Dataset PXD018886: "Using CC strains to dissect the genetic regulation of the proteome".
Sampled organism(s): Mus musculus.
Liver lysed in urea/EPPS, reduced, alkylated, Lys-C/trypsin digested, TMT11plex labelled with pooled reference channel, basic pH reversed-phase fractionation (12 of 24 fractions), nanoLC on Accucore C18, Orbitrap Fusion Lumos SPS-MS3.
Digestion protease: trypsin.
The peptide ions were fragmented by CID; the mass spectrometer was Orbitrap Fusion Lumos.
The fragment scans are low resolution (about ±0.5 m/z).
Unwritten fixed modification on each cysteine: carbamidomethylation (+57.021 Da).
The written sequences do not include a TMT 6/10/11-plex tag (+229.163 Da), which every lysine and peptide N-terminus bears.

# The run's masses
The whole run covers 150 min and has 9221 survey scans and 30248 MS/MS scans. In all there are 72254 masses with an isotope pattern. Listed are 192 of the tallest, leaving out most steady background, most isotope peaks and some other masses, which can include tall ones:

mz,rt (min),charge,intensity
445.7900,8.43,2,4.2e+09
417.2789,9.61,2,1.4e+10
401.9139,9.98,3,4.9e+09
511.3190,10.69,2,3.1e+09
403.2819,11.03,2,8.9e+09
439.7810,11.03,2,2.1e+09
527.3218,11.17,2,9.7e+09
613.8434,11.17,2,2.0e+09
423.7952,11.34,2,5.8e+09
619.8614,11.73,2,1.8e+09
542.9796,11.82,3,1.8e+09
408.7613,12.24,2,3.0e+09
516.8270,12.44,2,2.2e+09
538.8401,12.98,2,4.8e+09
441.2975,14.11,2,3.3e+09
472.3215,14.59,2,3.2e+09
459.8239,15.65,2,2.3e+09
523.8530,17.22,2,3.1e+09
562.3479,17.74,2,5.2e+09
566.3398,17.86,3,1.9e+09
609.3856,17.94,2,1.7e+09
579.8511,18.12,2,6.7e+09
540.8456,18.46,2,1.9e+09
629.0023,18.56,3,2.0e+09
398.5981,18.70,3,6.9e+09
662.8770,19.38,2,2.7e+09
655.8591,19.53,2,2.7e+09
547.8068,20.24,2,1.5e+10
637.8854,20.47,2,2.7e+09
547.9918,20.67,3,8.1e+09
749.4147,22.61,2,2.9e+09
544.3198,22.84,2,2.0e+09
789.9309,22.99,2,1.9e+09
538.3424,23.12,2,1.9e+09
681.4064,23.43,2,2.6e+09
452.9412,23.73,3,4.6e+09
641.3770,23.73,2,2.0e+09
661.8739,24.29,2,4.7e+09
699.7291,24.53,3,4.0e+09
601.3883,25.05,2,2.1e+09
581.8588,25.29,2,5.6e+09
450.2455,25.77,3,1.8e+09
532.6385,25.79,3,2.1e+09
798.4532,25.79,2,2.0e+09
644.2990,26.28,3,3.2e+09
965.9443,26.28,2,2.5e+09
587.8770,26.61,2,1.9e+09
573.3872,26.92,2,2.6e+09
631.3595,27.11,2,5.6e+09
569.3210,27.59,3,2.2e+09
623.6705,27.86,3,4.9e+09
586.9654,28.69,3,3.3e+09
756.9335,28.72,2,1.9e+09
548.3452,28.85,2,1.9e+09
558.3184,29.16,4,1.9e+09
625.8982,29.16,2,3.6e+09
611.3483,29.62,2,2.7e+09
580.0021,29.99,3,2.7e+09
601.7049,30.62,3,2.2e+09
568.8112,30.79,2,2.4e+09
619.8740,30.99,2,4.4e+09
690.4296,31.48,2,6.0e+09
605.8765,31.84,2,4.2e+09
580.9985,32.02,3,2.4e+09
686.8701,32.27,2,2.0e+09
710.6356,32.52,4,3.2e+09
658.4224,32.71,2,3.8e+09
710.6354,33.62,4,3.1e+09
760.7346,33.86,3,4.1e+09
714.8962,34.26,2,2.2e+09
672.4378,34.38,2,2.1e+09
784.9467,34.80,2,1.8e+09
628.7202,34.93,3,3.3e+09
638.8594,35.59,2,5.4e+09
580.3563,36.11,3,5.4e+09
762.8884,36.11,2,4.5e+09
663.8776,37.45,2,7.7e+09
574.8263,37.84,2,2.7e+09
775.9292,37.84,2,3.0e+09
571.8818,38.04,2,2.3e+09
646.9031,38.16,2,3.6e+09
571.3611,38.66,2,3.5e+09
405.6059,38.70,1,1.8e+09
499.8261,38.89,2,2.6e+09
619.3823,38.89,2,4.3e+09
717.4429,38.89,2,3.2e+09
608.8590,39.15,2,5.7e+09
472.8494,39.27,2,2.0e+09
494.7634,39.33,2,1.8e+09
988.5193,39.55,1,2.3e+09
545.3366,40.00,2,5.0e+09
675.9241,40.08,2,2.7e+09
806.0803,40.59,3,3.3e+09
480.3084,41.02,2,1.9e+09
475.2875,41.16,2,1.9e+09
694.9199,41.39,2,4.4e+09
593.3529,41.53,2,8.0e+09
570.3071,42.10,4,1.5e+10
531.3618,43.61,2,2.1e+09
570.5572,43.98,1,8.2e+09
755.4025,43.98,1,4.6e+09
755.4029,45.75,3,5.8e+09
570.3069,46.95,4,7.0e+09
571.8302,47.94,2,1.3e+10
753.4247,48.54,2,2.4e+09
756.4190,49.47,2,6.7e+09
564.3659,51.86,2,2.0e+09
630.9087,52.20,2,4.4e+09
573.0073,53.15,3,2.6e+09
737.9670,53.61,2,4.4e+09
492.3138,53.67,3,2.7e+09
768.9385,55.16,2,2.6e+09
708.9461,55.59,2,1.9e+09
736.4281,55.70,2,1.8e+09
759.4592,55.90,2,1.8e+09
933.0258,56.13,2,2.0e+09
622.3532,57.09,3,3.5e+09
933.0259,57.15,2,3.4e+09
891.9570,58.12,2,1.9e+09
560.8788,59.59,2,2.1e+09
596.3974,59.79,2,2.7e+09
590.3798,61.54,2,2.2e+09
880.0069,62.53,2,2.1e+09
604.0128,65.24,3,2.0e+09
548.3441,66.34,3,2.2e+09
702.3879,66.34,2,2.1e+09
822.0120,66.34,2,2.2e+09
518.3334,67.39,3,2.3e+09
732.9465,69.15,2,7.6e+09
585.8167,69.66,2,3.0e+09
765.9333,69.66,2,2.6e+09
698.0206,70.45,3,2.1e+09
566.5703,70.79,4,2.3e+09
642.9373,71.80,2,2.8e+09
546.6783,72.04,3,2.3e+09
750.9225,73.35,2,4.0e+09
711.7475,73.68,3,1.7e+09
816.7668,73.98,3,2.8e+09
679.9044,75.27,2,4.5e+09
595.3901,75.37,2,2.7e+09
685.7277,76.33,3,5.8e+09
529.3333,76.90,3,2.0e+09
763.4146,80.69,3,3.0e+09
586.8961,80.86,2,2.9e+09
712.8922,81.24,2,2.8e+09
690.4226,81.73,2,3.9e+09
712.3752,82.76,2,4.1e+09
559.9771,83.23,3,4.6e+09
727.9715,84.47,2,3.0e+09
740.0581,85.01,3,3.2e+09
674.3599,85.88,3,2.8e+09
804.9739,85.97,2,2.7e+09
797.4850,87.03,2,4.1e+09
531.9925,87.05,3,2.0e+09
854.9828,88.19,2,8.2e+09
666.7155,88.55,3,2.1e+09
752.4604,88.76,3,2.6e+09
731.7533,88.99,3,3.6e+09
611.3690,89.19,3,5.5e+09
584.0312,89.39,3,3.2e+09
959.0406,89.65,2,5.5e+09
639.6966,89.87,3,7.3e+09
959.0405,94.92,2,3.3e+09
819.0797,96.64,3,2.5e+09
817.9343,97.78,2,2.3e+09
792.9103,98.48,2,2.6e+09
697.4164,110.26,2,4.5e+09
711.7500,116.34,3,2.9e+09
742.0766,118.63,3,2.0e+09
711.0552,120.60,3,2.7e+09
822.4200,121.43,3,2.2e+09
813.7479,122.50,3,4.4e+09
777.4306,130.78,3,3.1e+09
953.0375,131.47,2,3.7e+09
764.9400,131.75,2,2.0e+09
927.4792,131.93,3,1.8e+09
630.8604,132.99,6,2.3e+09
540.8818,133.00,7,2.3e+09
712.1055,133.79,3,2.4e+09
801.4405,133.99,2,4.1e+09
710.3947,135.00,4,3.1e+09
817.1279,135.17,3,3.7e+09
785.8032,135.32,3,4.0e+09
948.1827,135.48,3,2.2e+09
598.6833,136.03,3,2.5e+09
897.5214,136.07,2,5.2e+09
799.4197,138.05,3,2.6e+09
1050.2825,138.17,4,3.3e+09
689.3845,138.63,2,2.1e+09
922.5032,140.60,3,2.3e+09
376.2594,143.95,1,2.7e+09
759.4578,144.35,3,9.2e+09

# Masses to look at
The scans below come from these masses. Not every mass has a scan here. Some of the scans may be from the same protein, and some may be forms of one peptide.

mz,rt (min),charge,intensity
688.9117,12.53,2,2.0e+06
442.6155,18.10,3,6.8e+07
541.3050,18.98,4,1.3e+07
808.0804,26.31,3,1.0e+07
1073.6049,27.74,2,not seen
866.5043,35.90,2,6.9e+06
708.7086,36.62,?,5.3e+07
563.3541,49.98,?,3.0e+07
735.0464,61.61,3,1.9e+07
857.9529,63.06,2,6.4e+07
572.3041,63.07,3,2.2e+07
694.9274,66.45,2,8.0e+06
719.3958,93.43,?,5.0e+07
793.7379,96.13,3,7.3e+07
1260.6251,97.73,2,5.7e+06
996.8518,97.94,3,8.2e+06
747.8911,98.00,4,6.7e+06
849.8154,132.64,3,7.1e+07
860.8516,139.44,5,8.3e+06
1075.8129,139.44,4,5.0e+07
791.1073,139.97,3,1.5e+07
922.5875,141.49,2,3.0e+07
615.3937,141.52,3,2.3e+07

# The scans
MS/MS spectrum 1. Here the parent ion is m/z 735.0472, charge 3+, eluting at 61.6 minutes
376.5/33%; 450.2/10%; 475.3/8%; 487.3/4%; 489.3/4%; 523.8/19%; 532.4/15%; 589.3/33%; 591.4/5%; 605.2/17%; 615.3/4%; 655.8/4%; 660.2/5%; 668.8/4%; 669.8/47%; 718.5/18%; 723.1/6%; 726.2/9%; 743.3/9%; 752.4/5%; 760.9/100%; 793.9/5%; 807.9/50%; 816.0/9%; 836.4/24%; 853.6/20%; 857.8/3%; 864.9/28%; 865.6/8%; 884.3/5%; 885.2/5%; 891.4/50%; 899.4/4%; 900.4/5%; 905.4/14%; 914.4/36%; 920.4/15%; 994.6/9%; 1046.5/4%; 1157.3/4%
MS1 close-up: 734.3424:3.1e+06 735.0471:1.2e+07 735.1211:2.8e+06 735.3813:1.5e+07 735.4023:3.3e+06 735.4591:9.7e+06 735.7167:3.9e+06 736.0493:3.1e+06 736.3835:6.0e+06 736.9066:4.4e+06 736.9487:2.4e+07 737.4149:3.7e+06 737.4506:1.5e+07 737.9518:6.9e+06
Likeliest peptide: QEQHFFYEFEGGVK
Estimated confidence: 0.99
Other contenders: none close
Source protein: Tetratricopeptide repeat protein 39B (Ttc39b, Q8BYY4)
Fragment annotation: 807.9 b10++, 669.8 b8++, 914.4 b13++, 589.3 y4+, 376.5 y1+, 864.9 b12++, 836.4 b11++, 523.8 b6++, 718.5 y5+, 605.2 b7++, 532.4 y3+, 905.4 b13-H2O++, 450.2 b5++, 994.6 y7+, 743.3 b9++, 475.3 y2+, 865.6 y6+, 752.4 b4+, 1046.5 b6+, 615.3 b3+, 899.4 b5+, 487.3 b2+

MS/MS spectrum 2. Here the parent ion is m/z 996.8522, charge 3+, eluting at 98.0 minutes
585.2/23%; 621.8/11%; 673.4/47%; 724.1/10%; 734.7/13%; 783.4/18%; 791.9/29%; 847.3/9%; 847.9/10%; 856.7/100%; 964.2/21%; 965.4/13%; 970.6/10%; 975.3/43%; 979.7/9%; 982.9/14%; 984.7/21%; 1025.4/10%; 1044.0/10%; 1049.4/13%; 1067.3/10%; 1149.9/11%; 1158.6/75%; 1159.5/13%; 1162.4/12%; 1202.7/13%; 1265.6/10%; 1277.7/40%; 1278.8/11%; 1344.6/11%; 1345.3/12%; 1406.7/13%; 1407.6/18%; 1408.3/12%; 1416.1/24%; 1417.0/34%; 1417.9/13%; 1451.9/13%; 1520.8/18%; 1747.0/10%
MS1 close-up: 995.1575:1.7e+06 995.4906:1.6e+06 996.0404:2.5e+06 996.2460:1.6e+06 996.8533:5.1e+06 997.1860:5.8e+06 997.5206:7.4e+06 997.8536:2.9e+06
Likeliest peptide: AGTVDTQFIDENPELFQLRPAQNR
Estimated confidence: 0.99
Other contenders: none close
Source protein: Pyruvate carboxylase, mitochondrial (Pc, Q05920)
Fragment annotation: 856.7 y14++, 1158.6 y19++, 673.4 b5+, 1277.7 b10+, 791.9 y13++, 585.2 y5+, 1407.6 b23++, 1520.8 b12+, 1202.7 b19++, 1406.7 b11+, 734.7 y12++, 621.8 y10++, 1344.6 y23++, 1278.8 b10+ M+1, 1044.0 y17++, 970.6 y16++, 1747.0 b14+, 847.9 y14-NH3++ or y14-H2O++, 1265.6 y21++

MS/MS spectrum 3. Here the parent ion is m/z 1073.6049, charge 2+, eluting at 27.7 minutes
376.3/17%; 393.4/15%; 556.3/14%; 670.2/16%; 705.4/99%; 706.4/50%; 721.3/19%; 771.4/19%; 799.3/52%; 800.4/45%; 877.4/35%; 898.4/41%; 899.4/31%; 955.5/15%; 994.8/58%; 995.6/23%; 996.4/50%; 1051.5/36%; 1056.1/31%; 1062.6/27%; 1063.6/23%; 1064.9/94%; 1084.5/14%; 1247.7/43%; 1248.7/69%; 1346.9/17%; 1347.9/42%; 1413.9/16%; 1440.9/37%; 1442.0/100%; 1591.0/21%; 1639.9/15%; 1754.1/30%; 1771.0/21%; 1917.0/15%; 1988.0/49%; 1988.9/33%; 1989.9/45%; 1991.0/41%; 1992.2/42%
Likeliest peptide: YYNEVGQKPTMK with an M+1 precursor
Estimated confidence: 0.55
Other contenders: YYNEVGQ[Deamidated]KPTMK - 0.40
A deamidated peptide is hard to tell from a heavier isotope of the unmodified one.
Source protein: Ferrochelatase, mitochondrial (Fech, P22315)
Fragment annotation (best match): 705.4 y4+, 1064.9 parent-NH3++, 799.3 b4+, 706.4 y4+ M+1, 1247.7 y7+, 898.4 b5+, 1440.9 b8+, 877.4 y11++, 1062.6 y5+, 1063.6 y5+ M+1, 771.4 a4+, 376.3 y1+, 1346.9 y8+, 670.2 b3+, 393.4 b1+, 955.5 b6+, 556.3 b2+

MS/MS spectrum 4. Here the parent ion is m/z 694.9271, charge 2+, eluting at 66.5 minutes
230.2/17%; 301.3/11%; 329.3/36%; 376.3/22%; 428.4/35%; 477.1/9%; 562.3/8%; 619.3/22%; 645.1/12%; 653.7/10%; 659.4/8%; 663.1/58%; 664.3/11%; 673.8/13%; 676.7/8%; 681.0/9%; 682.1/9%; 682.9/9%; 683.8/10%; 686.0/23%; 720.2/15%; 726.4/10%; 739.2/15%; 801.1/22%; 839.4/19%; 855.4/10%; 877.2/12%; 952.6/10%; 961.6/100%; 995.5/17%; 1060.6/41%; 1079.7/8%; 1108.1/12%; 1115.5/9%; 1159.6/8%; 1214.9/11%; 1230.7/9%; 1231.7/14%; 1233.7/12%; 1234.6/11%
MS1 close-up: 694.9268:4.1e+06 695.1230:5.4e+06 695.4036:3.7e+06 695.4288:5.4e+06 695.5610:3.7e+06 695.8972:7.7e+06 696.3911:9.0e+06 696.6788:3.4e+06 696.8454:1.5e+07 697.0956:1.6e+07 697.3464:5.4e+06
Likeliest peptide: VVPSGGLLYVR
Estimated confidence: 0.95
Other contenders: none close
Source protein: Zinc finger protein ZFPM1 (Zfpm1, O35615)
Fragment annotation: 961.6 y9+, 663.1 y5+, 1060.6 y10+, 329.3 b1+, 428.4 b2+, 686.0 parent-H2O++, 839.4 b7+, 720.2 y6+, 301.3 a1+, 664.3 y5+ M+1, 1214.9 b10+, 952.6 b8+, 726.4 b6+, 1115.5 b9+

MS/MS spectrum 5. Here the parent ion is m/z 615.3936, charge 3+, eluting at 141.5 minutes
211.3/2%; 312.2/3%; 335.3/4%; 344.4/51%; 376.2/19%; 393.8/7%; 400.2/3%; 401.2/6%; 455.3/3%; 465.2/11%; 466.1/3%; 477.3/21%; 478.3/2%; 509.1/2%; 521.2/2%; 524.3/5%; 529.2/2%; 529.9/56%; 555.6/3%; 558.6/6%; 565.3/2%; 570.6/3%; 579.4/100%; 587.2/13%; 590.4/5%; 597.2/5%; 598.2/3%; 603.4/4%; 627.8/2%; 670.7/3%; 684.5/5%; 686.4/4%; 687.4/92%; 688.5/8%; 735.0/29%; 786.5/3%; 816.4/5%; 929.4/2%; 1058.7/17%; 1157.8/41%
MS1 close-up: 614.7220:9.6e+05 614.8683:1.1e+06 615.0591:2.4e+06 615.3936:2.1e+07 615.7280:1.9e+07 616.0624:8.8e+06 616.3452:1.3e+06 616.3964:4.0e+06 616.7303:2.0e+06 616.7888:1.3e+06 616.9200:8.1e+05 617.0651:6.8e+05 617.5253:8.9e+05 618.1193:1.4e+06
Likeliest peptide: ILVFNIEVPITK
Estimated confidence: 0.99
Other contenders: none close
Source protein: HBS1-like protein (Hbs1l, Q69ZS7)
Fragment annotation: 579.4 b8++, 687.4 y4+, 529.9 b7++, 344.4 y4++, 1157.8 b8+, 735.0 b11++, 477.3 y2+, 376.2 y1+, 1058.7 b7+, 465.2 b6++, 688.5 y4+ M+1, 393.8 y5++, 590.4 y3+, 816.4 b5+, 555.6 b3+, 786.5 y5+, 478.3 y2+ M+1, 929.4 b6+

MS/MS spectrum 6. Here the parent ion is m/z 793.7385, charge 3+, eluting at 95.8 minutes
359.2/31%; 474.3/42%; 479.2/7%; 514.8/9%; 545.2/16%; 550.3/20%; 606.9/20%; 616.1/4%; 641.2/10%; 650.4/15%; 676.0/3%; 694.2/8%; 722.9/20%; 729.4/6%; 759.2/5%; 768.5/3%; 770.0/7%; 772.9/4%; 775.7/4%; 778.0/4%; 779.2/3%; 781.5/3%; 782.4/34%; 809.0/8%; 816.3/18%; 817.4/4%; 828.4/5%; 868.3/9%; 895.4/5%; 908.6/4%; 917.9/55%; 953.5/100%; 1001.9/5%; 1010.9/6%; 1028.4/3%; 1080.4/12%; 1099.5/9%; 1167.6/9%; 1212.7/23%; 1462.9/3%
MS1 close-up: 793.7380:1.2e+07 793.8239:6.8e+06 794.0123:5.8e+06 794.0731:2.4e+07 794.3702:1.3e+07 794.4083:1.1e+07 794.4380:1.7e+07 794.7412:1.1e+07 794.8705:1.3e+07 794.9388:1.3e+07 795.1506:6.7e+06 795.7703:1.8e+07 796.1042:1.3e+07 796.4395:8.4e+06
Likeliest peptide: AGSAGGVVEAAISYTGDVADPSR
Estimated confidence: 0.99
Other contenders: none close
Source protein: Pyruvate carboxylase, mitochondrial (Pc, Q05920)
Fragment annotation: 953.5 b19++, 917.9 b18++, 474.3 y4+, 782.4 b15++, 359.2 y3+, 1212.7 b12+, 606.9 b12++, 550.3 b11++, 722.9 b14-H2O++, 816.3 y8+, 545.2 y5+, 650.4 b13++, 1080.4 y10+, 641.2 y12++ or b13-H2O++, 1099.5 b11+, 1167.6 y11+, 514.8 b10++, 868.3 b17++, 729.4 b7+, 1010.9 b20++, 759.2 y7+, 828.4 b8+, 1001.9 b20-H2O++, 817.4 y8+ M+1, 1462.9 b14+, 1028.4 b10+

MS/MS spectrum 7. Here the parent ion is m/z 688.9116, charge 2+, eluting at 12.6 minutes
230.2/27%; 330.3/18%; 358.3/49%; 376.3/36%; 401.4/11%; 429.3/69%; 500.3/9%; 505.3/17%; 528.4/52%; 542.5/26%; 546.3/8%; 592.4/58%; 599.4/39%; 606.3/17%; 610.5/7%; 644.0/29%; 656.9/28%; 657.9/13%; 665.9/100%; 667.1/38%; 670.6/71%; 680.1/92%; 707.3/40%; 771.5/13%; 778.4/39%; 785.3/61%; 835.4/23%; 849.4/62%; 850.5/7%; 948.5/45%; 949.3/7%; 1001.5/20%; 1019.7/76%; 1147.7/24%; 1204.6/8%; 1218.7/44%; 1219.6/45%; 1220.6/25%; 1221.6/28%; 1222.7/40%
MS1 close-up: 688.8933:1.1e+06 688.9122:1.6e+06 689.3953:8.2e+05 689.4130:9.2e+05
Likeliest peptide: GAAVAATTEK
Estimated confidence: 0.99
Other contenders: none close
Source protein: Ferrochelatase, mitochondrial (Fech, P22315)
Fragment annotation: 680.1 parent-H2O++, 1019.7 y8+, 670.6 b6+, 429.3 b3+, 849.4 y6+, 528.4 b4+, 358.3 b2+ or y1-H2O+, 948.5 y7+, 707.3 y4+, 599.4 b5+, 778.4 y5+, 376.3 y1+, 1001.5 b9+, 330.3 a2+, 606.3 y3+, 505.3 y2+, 771.5 b7+, 401.4 a3+, 500.3 a4+, 546.3 y9++, 949.3 y7+ M+1, 850.5 y6+ M+1

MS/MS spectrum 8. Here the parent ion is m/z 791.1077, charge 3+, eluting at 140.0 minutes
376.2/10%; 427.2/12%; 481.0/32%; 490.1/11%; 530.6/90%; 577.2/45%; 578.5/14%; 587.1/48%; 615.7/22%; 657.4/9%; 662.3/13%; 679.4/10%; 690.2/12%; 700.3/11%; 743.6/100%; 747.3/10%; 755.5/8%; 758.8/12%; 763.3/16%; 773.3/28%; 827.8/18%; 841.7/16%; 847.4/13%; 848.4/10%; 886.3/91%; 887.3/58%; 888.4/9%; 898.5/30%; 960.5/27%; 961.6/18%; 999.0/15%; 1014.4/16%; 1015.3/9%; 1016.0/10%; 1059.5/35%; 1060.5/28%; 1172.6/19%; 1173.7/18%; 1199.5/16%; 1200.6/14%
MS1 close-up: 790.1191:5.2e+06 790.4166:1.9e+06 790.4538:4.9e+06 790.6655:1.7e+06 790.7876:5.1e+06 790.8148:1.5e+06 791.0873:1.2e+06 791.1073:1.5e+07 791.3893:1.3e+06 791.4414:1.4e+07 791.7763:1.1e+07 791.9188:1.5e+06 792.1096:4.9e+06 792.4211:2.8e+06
Likeliest peptide: EELVFLVLGQQPVISEADR
Estimated confidence: 0.99
Other contenders: none close
Source protein: E3 ubiquitin-protein ligase rififylin (Rffl, Q6ZQM0)
Fragment annotation: 743.6 b11++, 886.3 y8+, 887.3 y8+ M+1, 577.2 y5+, 1059.5 b7+, 481.0 b6++, 898.5 b14++, 1060.5 b7+ M+1, 960.5 b6+, 1172.6 b8+, 961.6 b6+ M+1, 763.3 y14++, 1199.5 y11+, 1014.4 y9+, 841.7 b13++, 1200.6 y11+ M+1, 847.4 b5+, 690.2 y6+, 700.3 b4+, 490.1 y4+, 679.4 b10++, 1015.3 y9+ M+1

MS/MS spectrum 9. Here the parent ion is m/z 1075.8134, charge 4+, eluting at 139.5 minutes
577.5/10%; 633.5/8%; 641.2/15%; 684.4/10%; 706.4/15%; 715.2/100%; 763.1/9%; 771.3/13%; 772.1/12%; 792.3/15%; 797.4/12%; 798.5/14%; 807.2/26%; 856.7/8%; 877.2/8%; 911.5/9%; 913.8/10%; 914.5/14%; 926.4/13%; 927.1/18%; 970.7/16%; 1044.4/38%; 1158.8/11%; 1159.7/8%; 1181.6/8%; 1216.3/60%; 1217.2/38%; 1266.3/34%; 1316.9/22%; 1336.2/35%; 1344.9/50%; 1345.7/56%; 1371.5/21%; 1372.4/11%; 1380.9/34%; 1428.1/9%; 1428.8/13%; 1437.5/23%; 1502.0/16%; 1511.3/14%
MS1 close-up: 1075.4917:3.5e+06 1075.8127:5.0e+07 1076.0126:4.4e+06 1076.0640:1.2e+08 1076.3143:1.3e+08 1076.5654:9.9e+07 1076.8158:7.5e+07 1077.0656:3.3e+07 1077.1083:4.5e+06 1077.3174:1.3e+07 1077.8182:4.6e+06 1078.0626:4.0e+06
Compared with scan 2, the neutral mass is about 1311.69 Da heavier. The peaks in common include scan 2's y14++, y16++, y17++, y19++ and y23++.
Likeliest peptide: LQNVLNNQQFLAGTVDTQFIDENPELFQLRPAQNR
Estimated confidence: 0.90
Other contenders: none close
Source protein: Pyruvate carboxylase, mitochondrial (Pc, Q05920)
Fragment annotation: 715.2 b10++, 1216.3 y20++, 1344.9 y23++, 1044.4 y17++, 807.2 b12++, 970.7 y16++, 1428.8 b10+, 797.4 b5+, 1158.8 y19++, 684.4 b4+, 577.5 b8++, 911.5 b6+, 856.7 y14++

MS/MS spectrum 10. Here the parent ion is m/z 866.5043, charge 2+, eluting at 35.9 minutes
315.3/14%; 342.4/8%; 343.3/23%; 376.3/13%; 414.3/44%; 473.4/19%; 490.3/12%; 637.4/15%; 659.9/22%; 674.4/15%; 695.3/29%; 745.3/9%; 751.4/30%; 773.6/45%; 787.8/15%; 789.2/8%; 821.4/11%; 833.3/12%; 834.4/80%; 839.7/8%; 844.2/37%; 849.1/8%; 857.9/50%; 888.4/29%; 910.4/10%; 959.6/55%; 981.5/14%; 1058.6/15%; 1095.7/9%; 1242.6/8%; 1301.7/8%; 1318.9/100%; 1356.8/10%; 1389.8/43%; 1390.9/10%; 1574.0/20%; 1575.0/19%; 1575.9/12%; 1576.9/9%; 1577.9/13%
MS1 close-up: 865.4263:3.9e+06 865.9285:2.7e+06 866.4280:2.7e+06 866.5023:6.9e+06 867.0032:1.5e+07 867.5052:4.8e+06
Likeliest peptide: IAPYVAHNFNK
Estimated confidence: 0.99
Other contenders: none close
Source protein: Pyruvate carboxylase, mitochondrial (Pc, Q05920)
Fragment annotation: 1318.9 y9+, 959.6 y6+, 857.9 parent-H2O++, 773.6 b5+, 414.3 b2+, 1389.8 y10+, 751.4 y4+, 888.4 y5+, 695.3 y10++, 343.3 b1+, 659.9 y9++, 473.4 y2-NH3+, 674.4 b4+, 637.4 y3+, 1058.6 y7+, 315.3 a1+, 981.5 b7+, 376.3 y1+, 490.3 y2+, 1390.9 y10+ M+1, 1356.8 b10+, 1095.7 b8+, 1301.7 y9-NH3+, 1242.6 b9+

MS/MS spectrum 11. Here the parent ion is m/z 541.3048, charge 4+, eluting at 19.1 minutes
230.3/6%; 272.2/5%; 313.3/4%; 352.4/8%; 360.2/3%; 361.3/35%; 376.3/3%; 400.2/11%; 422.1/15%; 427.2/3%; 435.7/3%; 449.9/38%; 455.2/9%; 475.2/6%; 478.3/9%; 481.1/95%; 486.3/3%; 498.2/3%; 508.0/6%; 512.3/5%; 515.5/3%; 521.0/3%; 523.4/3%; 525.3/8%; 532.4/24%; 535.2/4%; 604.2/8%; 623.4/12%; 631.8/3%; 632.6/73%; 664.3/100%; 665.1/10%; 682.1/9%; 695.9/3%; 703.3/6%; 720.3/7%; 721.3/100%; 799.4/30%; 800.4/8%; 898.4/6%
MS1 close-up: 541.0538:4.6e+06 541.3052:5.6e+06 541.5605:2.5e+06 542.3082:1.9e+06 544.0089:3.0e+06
Likeliest peptide: YYNEVGQKPTM[Oxidation]K with an M+1 precursor
Estimated confidence: 0.99
Other contenders: none close
Source protein: Ferrochelatase, mitochondrial (Fech, P22315)
Fragment annotation: 721.3 y4+, 632.6 y7++, 449.9 b5++, 361.3 y4++, 799.4 b4+, 422.1 y7+++, 623.4 y7-H2O++, 400.2 b4++, 455.2 y8+++, 478.3 b6++, 682.1 y8++, 800.4 b4+ M+1, 898.4 b5+, 703.3 y4-H2O+, 523.4 y2+, 376.3 y1+

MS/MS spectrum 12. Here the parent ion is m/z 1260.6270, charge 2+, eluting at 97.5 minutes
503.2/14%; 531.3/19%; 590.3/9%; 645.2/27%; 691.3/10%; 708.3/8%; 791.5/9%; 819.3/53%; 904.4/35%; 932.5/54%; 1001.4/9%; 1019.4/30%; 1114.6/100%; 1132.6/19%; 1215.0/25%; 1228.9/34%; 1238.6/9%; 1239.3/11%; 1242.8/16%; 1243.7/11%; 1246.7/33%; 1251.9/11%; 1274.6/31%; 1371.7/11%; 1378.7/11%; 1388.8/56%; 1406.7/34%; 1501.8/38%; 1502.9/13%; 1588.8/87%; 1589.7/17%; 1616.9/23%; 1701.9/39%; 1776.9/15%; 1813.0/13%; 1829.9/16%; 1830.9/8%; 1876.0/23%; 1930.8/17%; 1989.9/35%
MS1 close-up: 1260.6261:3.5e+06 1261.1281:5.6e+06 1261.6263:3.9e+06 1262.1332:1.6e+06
Likeliest peptide: LCSTQLSLNCPLCVNPVCR
Estimated confidence: 0.99
Other contenders: none close
Source protein: Ferrochelatase, mitochondrial (Fech, P22315)
Fragment annotation: 1114.6 y9+, 1588.8 y13+, 1388.8 y11+, 932.5 b6+, 819.3 b5+, 1701.9 y14+, 1501.8 y12+, 1989.9 b15+, 904.4 y7+, 1406.7 b10+, 1246.7 b9+, 1274.6 y10+, 1019.4 b7+, 645.2 y5+, 1616.9 b12+, 1876.0 b14+, 1132.6 b8+, 531.3 y4+, 1930.8 y16+, 1589.7 y13+ M+1, 1829.9 y15+, 1776.9 b13+, 503.2 b2+, 1502.9 y12+ M+1, 1813.0 y15-NH3+, 1251.9 parent-H2O++, 1378.7 a10+, 1371.7 y11-NH3+, 691.3 b4+, 1001.4 b7-H2O+, 791.5 a5+, 590.3 b3+, 1830.9 y15+ M+1

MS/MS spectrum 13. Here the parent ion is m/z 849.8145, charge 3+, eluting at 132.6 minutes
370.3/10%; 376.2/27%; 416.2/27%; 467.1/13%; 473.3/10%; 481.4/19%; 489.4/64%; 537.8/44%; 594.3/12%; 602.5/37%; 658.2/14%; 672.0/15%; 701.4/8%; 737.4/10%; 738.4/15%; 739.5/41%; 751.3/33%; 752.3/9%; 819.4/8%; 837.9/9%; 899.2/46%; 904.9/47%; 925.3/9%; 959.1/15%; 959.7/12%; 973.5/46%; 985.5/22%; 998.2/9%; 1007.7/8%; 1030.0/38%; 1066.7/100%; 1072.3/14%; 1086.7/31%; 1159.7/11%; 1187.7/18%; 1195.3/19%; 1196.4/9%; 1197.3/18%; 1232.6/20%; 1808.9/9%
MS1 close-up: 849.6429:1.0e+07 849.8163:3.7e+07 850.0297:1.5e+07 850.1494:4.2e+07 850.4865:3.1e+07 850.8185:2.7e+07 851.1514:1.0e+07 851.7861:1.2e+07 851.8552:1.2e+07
Likeliest peptide: WPTHPLLIQCFADHILK
Estimated confidence: 0.99
Other contenders: none close
Source protein: Ferrochelatase, mitochondrial (Fech, P22315)
Fragment annotation: 1066.7 y16++, 489.4 y2+, 904.9 b13++, 899.2 y13++, 973.5 b14++, 537.8 b7++, 739.5 y4+, 1030.0 b15++, 602.5 y3+, 751.3 b4+, 1086.7 b16++, 416.2 b1+, 376.2 y1+, 1232.6 y8+, 481.4 b6++, 1187.7 b8+, 672.0 y9-H2O++, 738.4 b10++, 658.2 b9++, 594.3 b8++, 1159.7 a8+, 737.4 y10++, 370.3 y4++, 1808.9 b13+, 752.3 b4+ M+1

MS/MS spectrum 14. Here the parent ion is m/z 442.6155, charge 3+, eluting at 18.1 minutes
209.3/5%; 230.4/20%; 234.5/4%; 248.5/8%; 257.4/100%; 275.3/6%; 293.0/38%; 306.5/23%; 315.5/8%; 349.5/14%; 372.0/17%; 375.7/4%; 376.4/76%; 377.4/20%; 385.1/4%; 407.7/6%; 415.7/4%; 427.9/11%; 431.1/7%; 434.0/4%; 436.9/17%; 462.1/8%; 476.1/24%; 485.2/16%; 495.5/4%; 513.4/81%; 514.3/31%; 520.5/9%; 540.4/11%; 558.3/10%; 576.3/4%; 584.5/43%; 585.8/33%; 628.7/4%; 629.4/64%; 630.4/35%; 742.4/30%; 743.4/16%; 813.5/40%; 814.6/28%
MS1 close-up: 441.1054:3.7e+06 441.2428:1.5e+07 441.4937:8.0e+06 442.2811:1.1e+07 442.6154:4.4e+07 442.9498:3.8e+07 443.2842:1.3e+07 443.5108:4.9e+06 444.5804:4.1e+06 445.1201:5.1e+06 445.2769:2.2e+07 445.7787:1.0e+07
Likeliest peptide: GLNSLVHK
Estimated confidence: 0.98
Other contenders: none close
Source protein: Sterile alpha motif domain-containing protein 9-like (Samd9l, Q69Z37)
Fragment annotation: 257.4 y2++, 513.4 y2+, 376.4 y1+, 813.5 b6+, 476.1 b7++, 377.4 y1+ M+1, 436.9 parent-H2O+++, 520.5 y7++, 495.5 y2-H2O+

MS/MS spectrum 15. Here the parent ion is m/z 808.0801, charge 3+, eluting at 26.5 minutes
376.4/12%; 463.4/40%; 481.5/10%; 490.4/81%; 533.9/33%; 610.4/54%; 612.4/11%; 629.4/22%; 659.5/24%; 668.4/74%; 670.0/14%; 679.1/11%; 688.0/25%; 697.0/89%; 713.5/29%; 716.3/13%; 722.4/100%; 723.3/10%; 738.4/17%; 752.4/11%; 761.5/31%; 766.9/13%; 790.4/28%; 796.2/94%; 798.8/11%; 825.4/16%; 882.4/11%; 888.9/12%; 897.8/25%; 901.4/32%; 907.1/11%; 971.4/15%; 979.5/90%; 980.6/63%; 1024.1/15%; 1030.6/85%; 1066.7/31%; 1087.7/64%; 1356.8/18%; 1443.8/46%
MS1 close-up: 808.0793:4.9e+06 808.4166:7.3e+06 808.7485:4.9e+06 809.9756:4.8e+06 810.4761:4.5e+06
Likeliest peptide: ASLQSGQEGPGDSPGSQFSK
Estimated confidence: 0.99
Other contenders: none close
Source protein: Forkhead box protein O1 (Foxo1, Q9R1E0)
Fragment annotation: 722.4 b13++, 979.5 y7+, 697.0 y12++, 1030.6 b8+, 490.4 y7++, 668.4 y11++, 1087.7 b9+, 610.4 y3+, 1443.8 b13+, 463.4 y2+, 533.9 y8++, 901.4 b7+, 761.5 y13++, 1066.7 y8+, 713.5 b13-H2O++, 790.4 b15-H2O++, 897.8 y16++, 688.0 y12-H2O++, 659.5 y11-H2O++, 629.4 b4+, 1356.8 b12+, 738.4 y4+, 825.4 y5+ or y14++, 1024.1 b19++, 971.4 b18-H2O++, 670.0 b12-H2O++, 716.3 b5+, 376.4 y1+, 752.4 y13-H2O++, 679.1 b12++, 612.4 b4-NH3+ or b11-H2O++, 882.4 y6+, 907.1 b17++

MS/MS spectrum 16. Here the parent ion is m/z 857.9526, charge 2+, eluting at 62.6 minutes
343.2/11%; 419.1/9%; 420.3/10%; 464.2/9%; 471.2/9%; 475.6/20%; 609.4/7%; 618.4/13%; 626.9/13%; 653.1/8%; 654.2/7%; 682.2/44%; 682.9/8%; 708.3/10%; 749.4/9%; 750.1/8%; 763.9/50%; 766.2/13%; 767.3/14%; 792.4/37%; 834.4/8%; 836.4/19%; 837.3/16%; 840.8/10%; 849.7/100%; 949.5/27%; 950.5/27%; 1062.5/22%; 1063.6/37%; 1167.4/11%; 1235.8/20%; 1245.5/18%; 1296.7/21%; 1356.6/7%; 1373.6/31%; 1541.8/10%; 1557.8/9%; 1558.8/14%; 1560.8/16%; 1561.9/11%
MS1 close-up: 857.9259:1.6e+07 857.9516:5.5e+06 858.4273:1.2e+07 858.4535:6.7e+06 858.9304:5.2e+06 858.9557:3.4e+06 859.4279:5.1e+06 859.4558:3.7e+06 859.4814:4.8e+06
Likeliest peptide: HIEVQILGDQYGN
Estimated confidence: 0.99
Other contenders: none close
Source protein: Pyruvate carboxylase, mitochondrial (Pc, Q05920)
Fragment annotation: 849.7 parent-NH3++, 763.9 b11++, 682.2 b10++, 792.4 b12++, 949.5 b6+, 1062.5 b7+, 836.4 b5+, 766.2 y7+, 708.3 b4+, 749.4 y7-NH3+, 464.2 y4-NH3+, 653.1 y6+, 609.4 b3+

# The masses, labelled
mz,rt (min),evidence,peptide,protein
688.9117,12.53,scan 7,GAAVAATTEK,Fech
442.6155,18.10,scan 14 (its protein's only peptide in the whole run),GLNSLVHK,Samd9l (rests on one peptide)
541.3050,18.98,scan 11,YYNEVGQKPTM[Oxidation]K with an M+1 precursor,Fech
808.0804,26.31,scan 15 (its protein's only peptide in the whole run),ASLQSGQEGPGDSPGSQFSK,Foxo1 (rests on one peptide)
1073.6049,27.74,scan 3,YYNEVGQKPTMK with an M+1 precursor (uncertain),Fech
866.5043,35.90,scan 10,IAPYVAHNFNK,Pc
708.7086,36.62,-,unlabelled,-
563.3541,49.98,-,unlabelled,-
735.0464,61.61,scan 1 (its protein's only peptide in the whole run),QEQHFFYEFEGGVK,Ttc39b (rests on one peptide)
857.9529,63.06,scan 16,HIEVQILGDQYGN,Pc
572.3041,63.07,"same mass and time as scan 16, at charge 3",HIEVQILGDQYGN,Pc
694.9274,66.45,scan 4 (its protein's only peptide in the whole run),VVPSGGLLYVR,Zfpm1 (rests on one peptide)
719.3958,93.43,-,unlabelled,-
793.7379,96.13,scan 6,AGSAGGVVEAAISYTGDVADPSR,Pc
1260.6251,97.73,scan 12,LCSTQLSLNCPLCVNPVCR,Fech
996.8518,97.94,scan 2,AGTVDTQFIDENPELFQLRPAQNR,Pc
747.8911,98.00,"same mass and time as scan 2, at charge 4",AGTVDTQFIDENPELFQLRPAQNR,Pc
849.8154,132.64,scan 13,WPTHPLLIQCFADHILK,Fech
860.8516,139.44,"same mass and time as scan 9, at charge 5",LQNVLNNQQFLAGTVDTQFIDENPELFQLRPAQNR,Pc
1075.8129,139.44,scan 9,LQNVLNNQQFLAGTVDTQFIDENPELFQLRPAQNR,Pc
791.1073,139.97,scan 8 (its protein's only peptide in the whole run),EELVFLVLGQQPVISEADR,Rffl (rests on one peptide)
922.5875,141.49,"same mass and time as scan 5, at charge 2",ILVFNIEVPITK,Hbs1l
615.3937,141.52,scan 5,ILVFNIEVPITK,Hbs1l

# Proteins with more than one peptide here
- Scans 2, 6, 9, 10 and 16: 5 peptides of Pyruvate carboxylase, mitochondrial (Pc, Q05920). These scans cover residues 244-256, 462-496, 590-600 and 693-715 of its 1178 residues.
- Scans 3, 7, 11, 12 and 13: 4 peptides of Ferrochelatase, mitochondrial (Fech, P22315). These scans cover residues 39-48, 208-219, 226-242 and 393-411 of its 422 residues.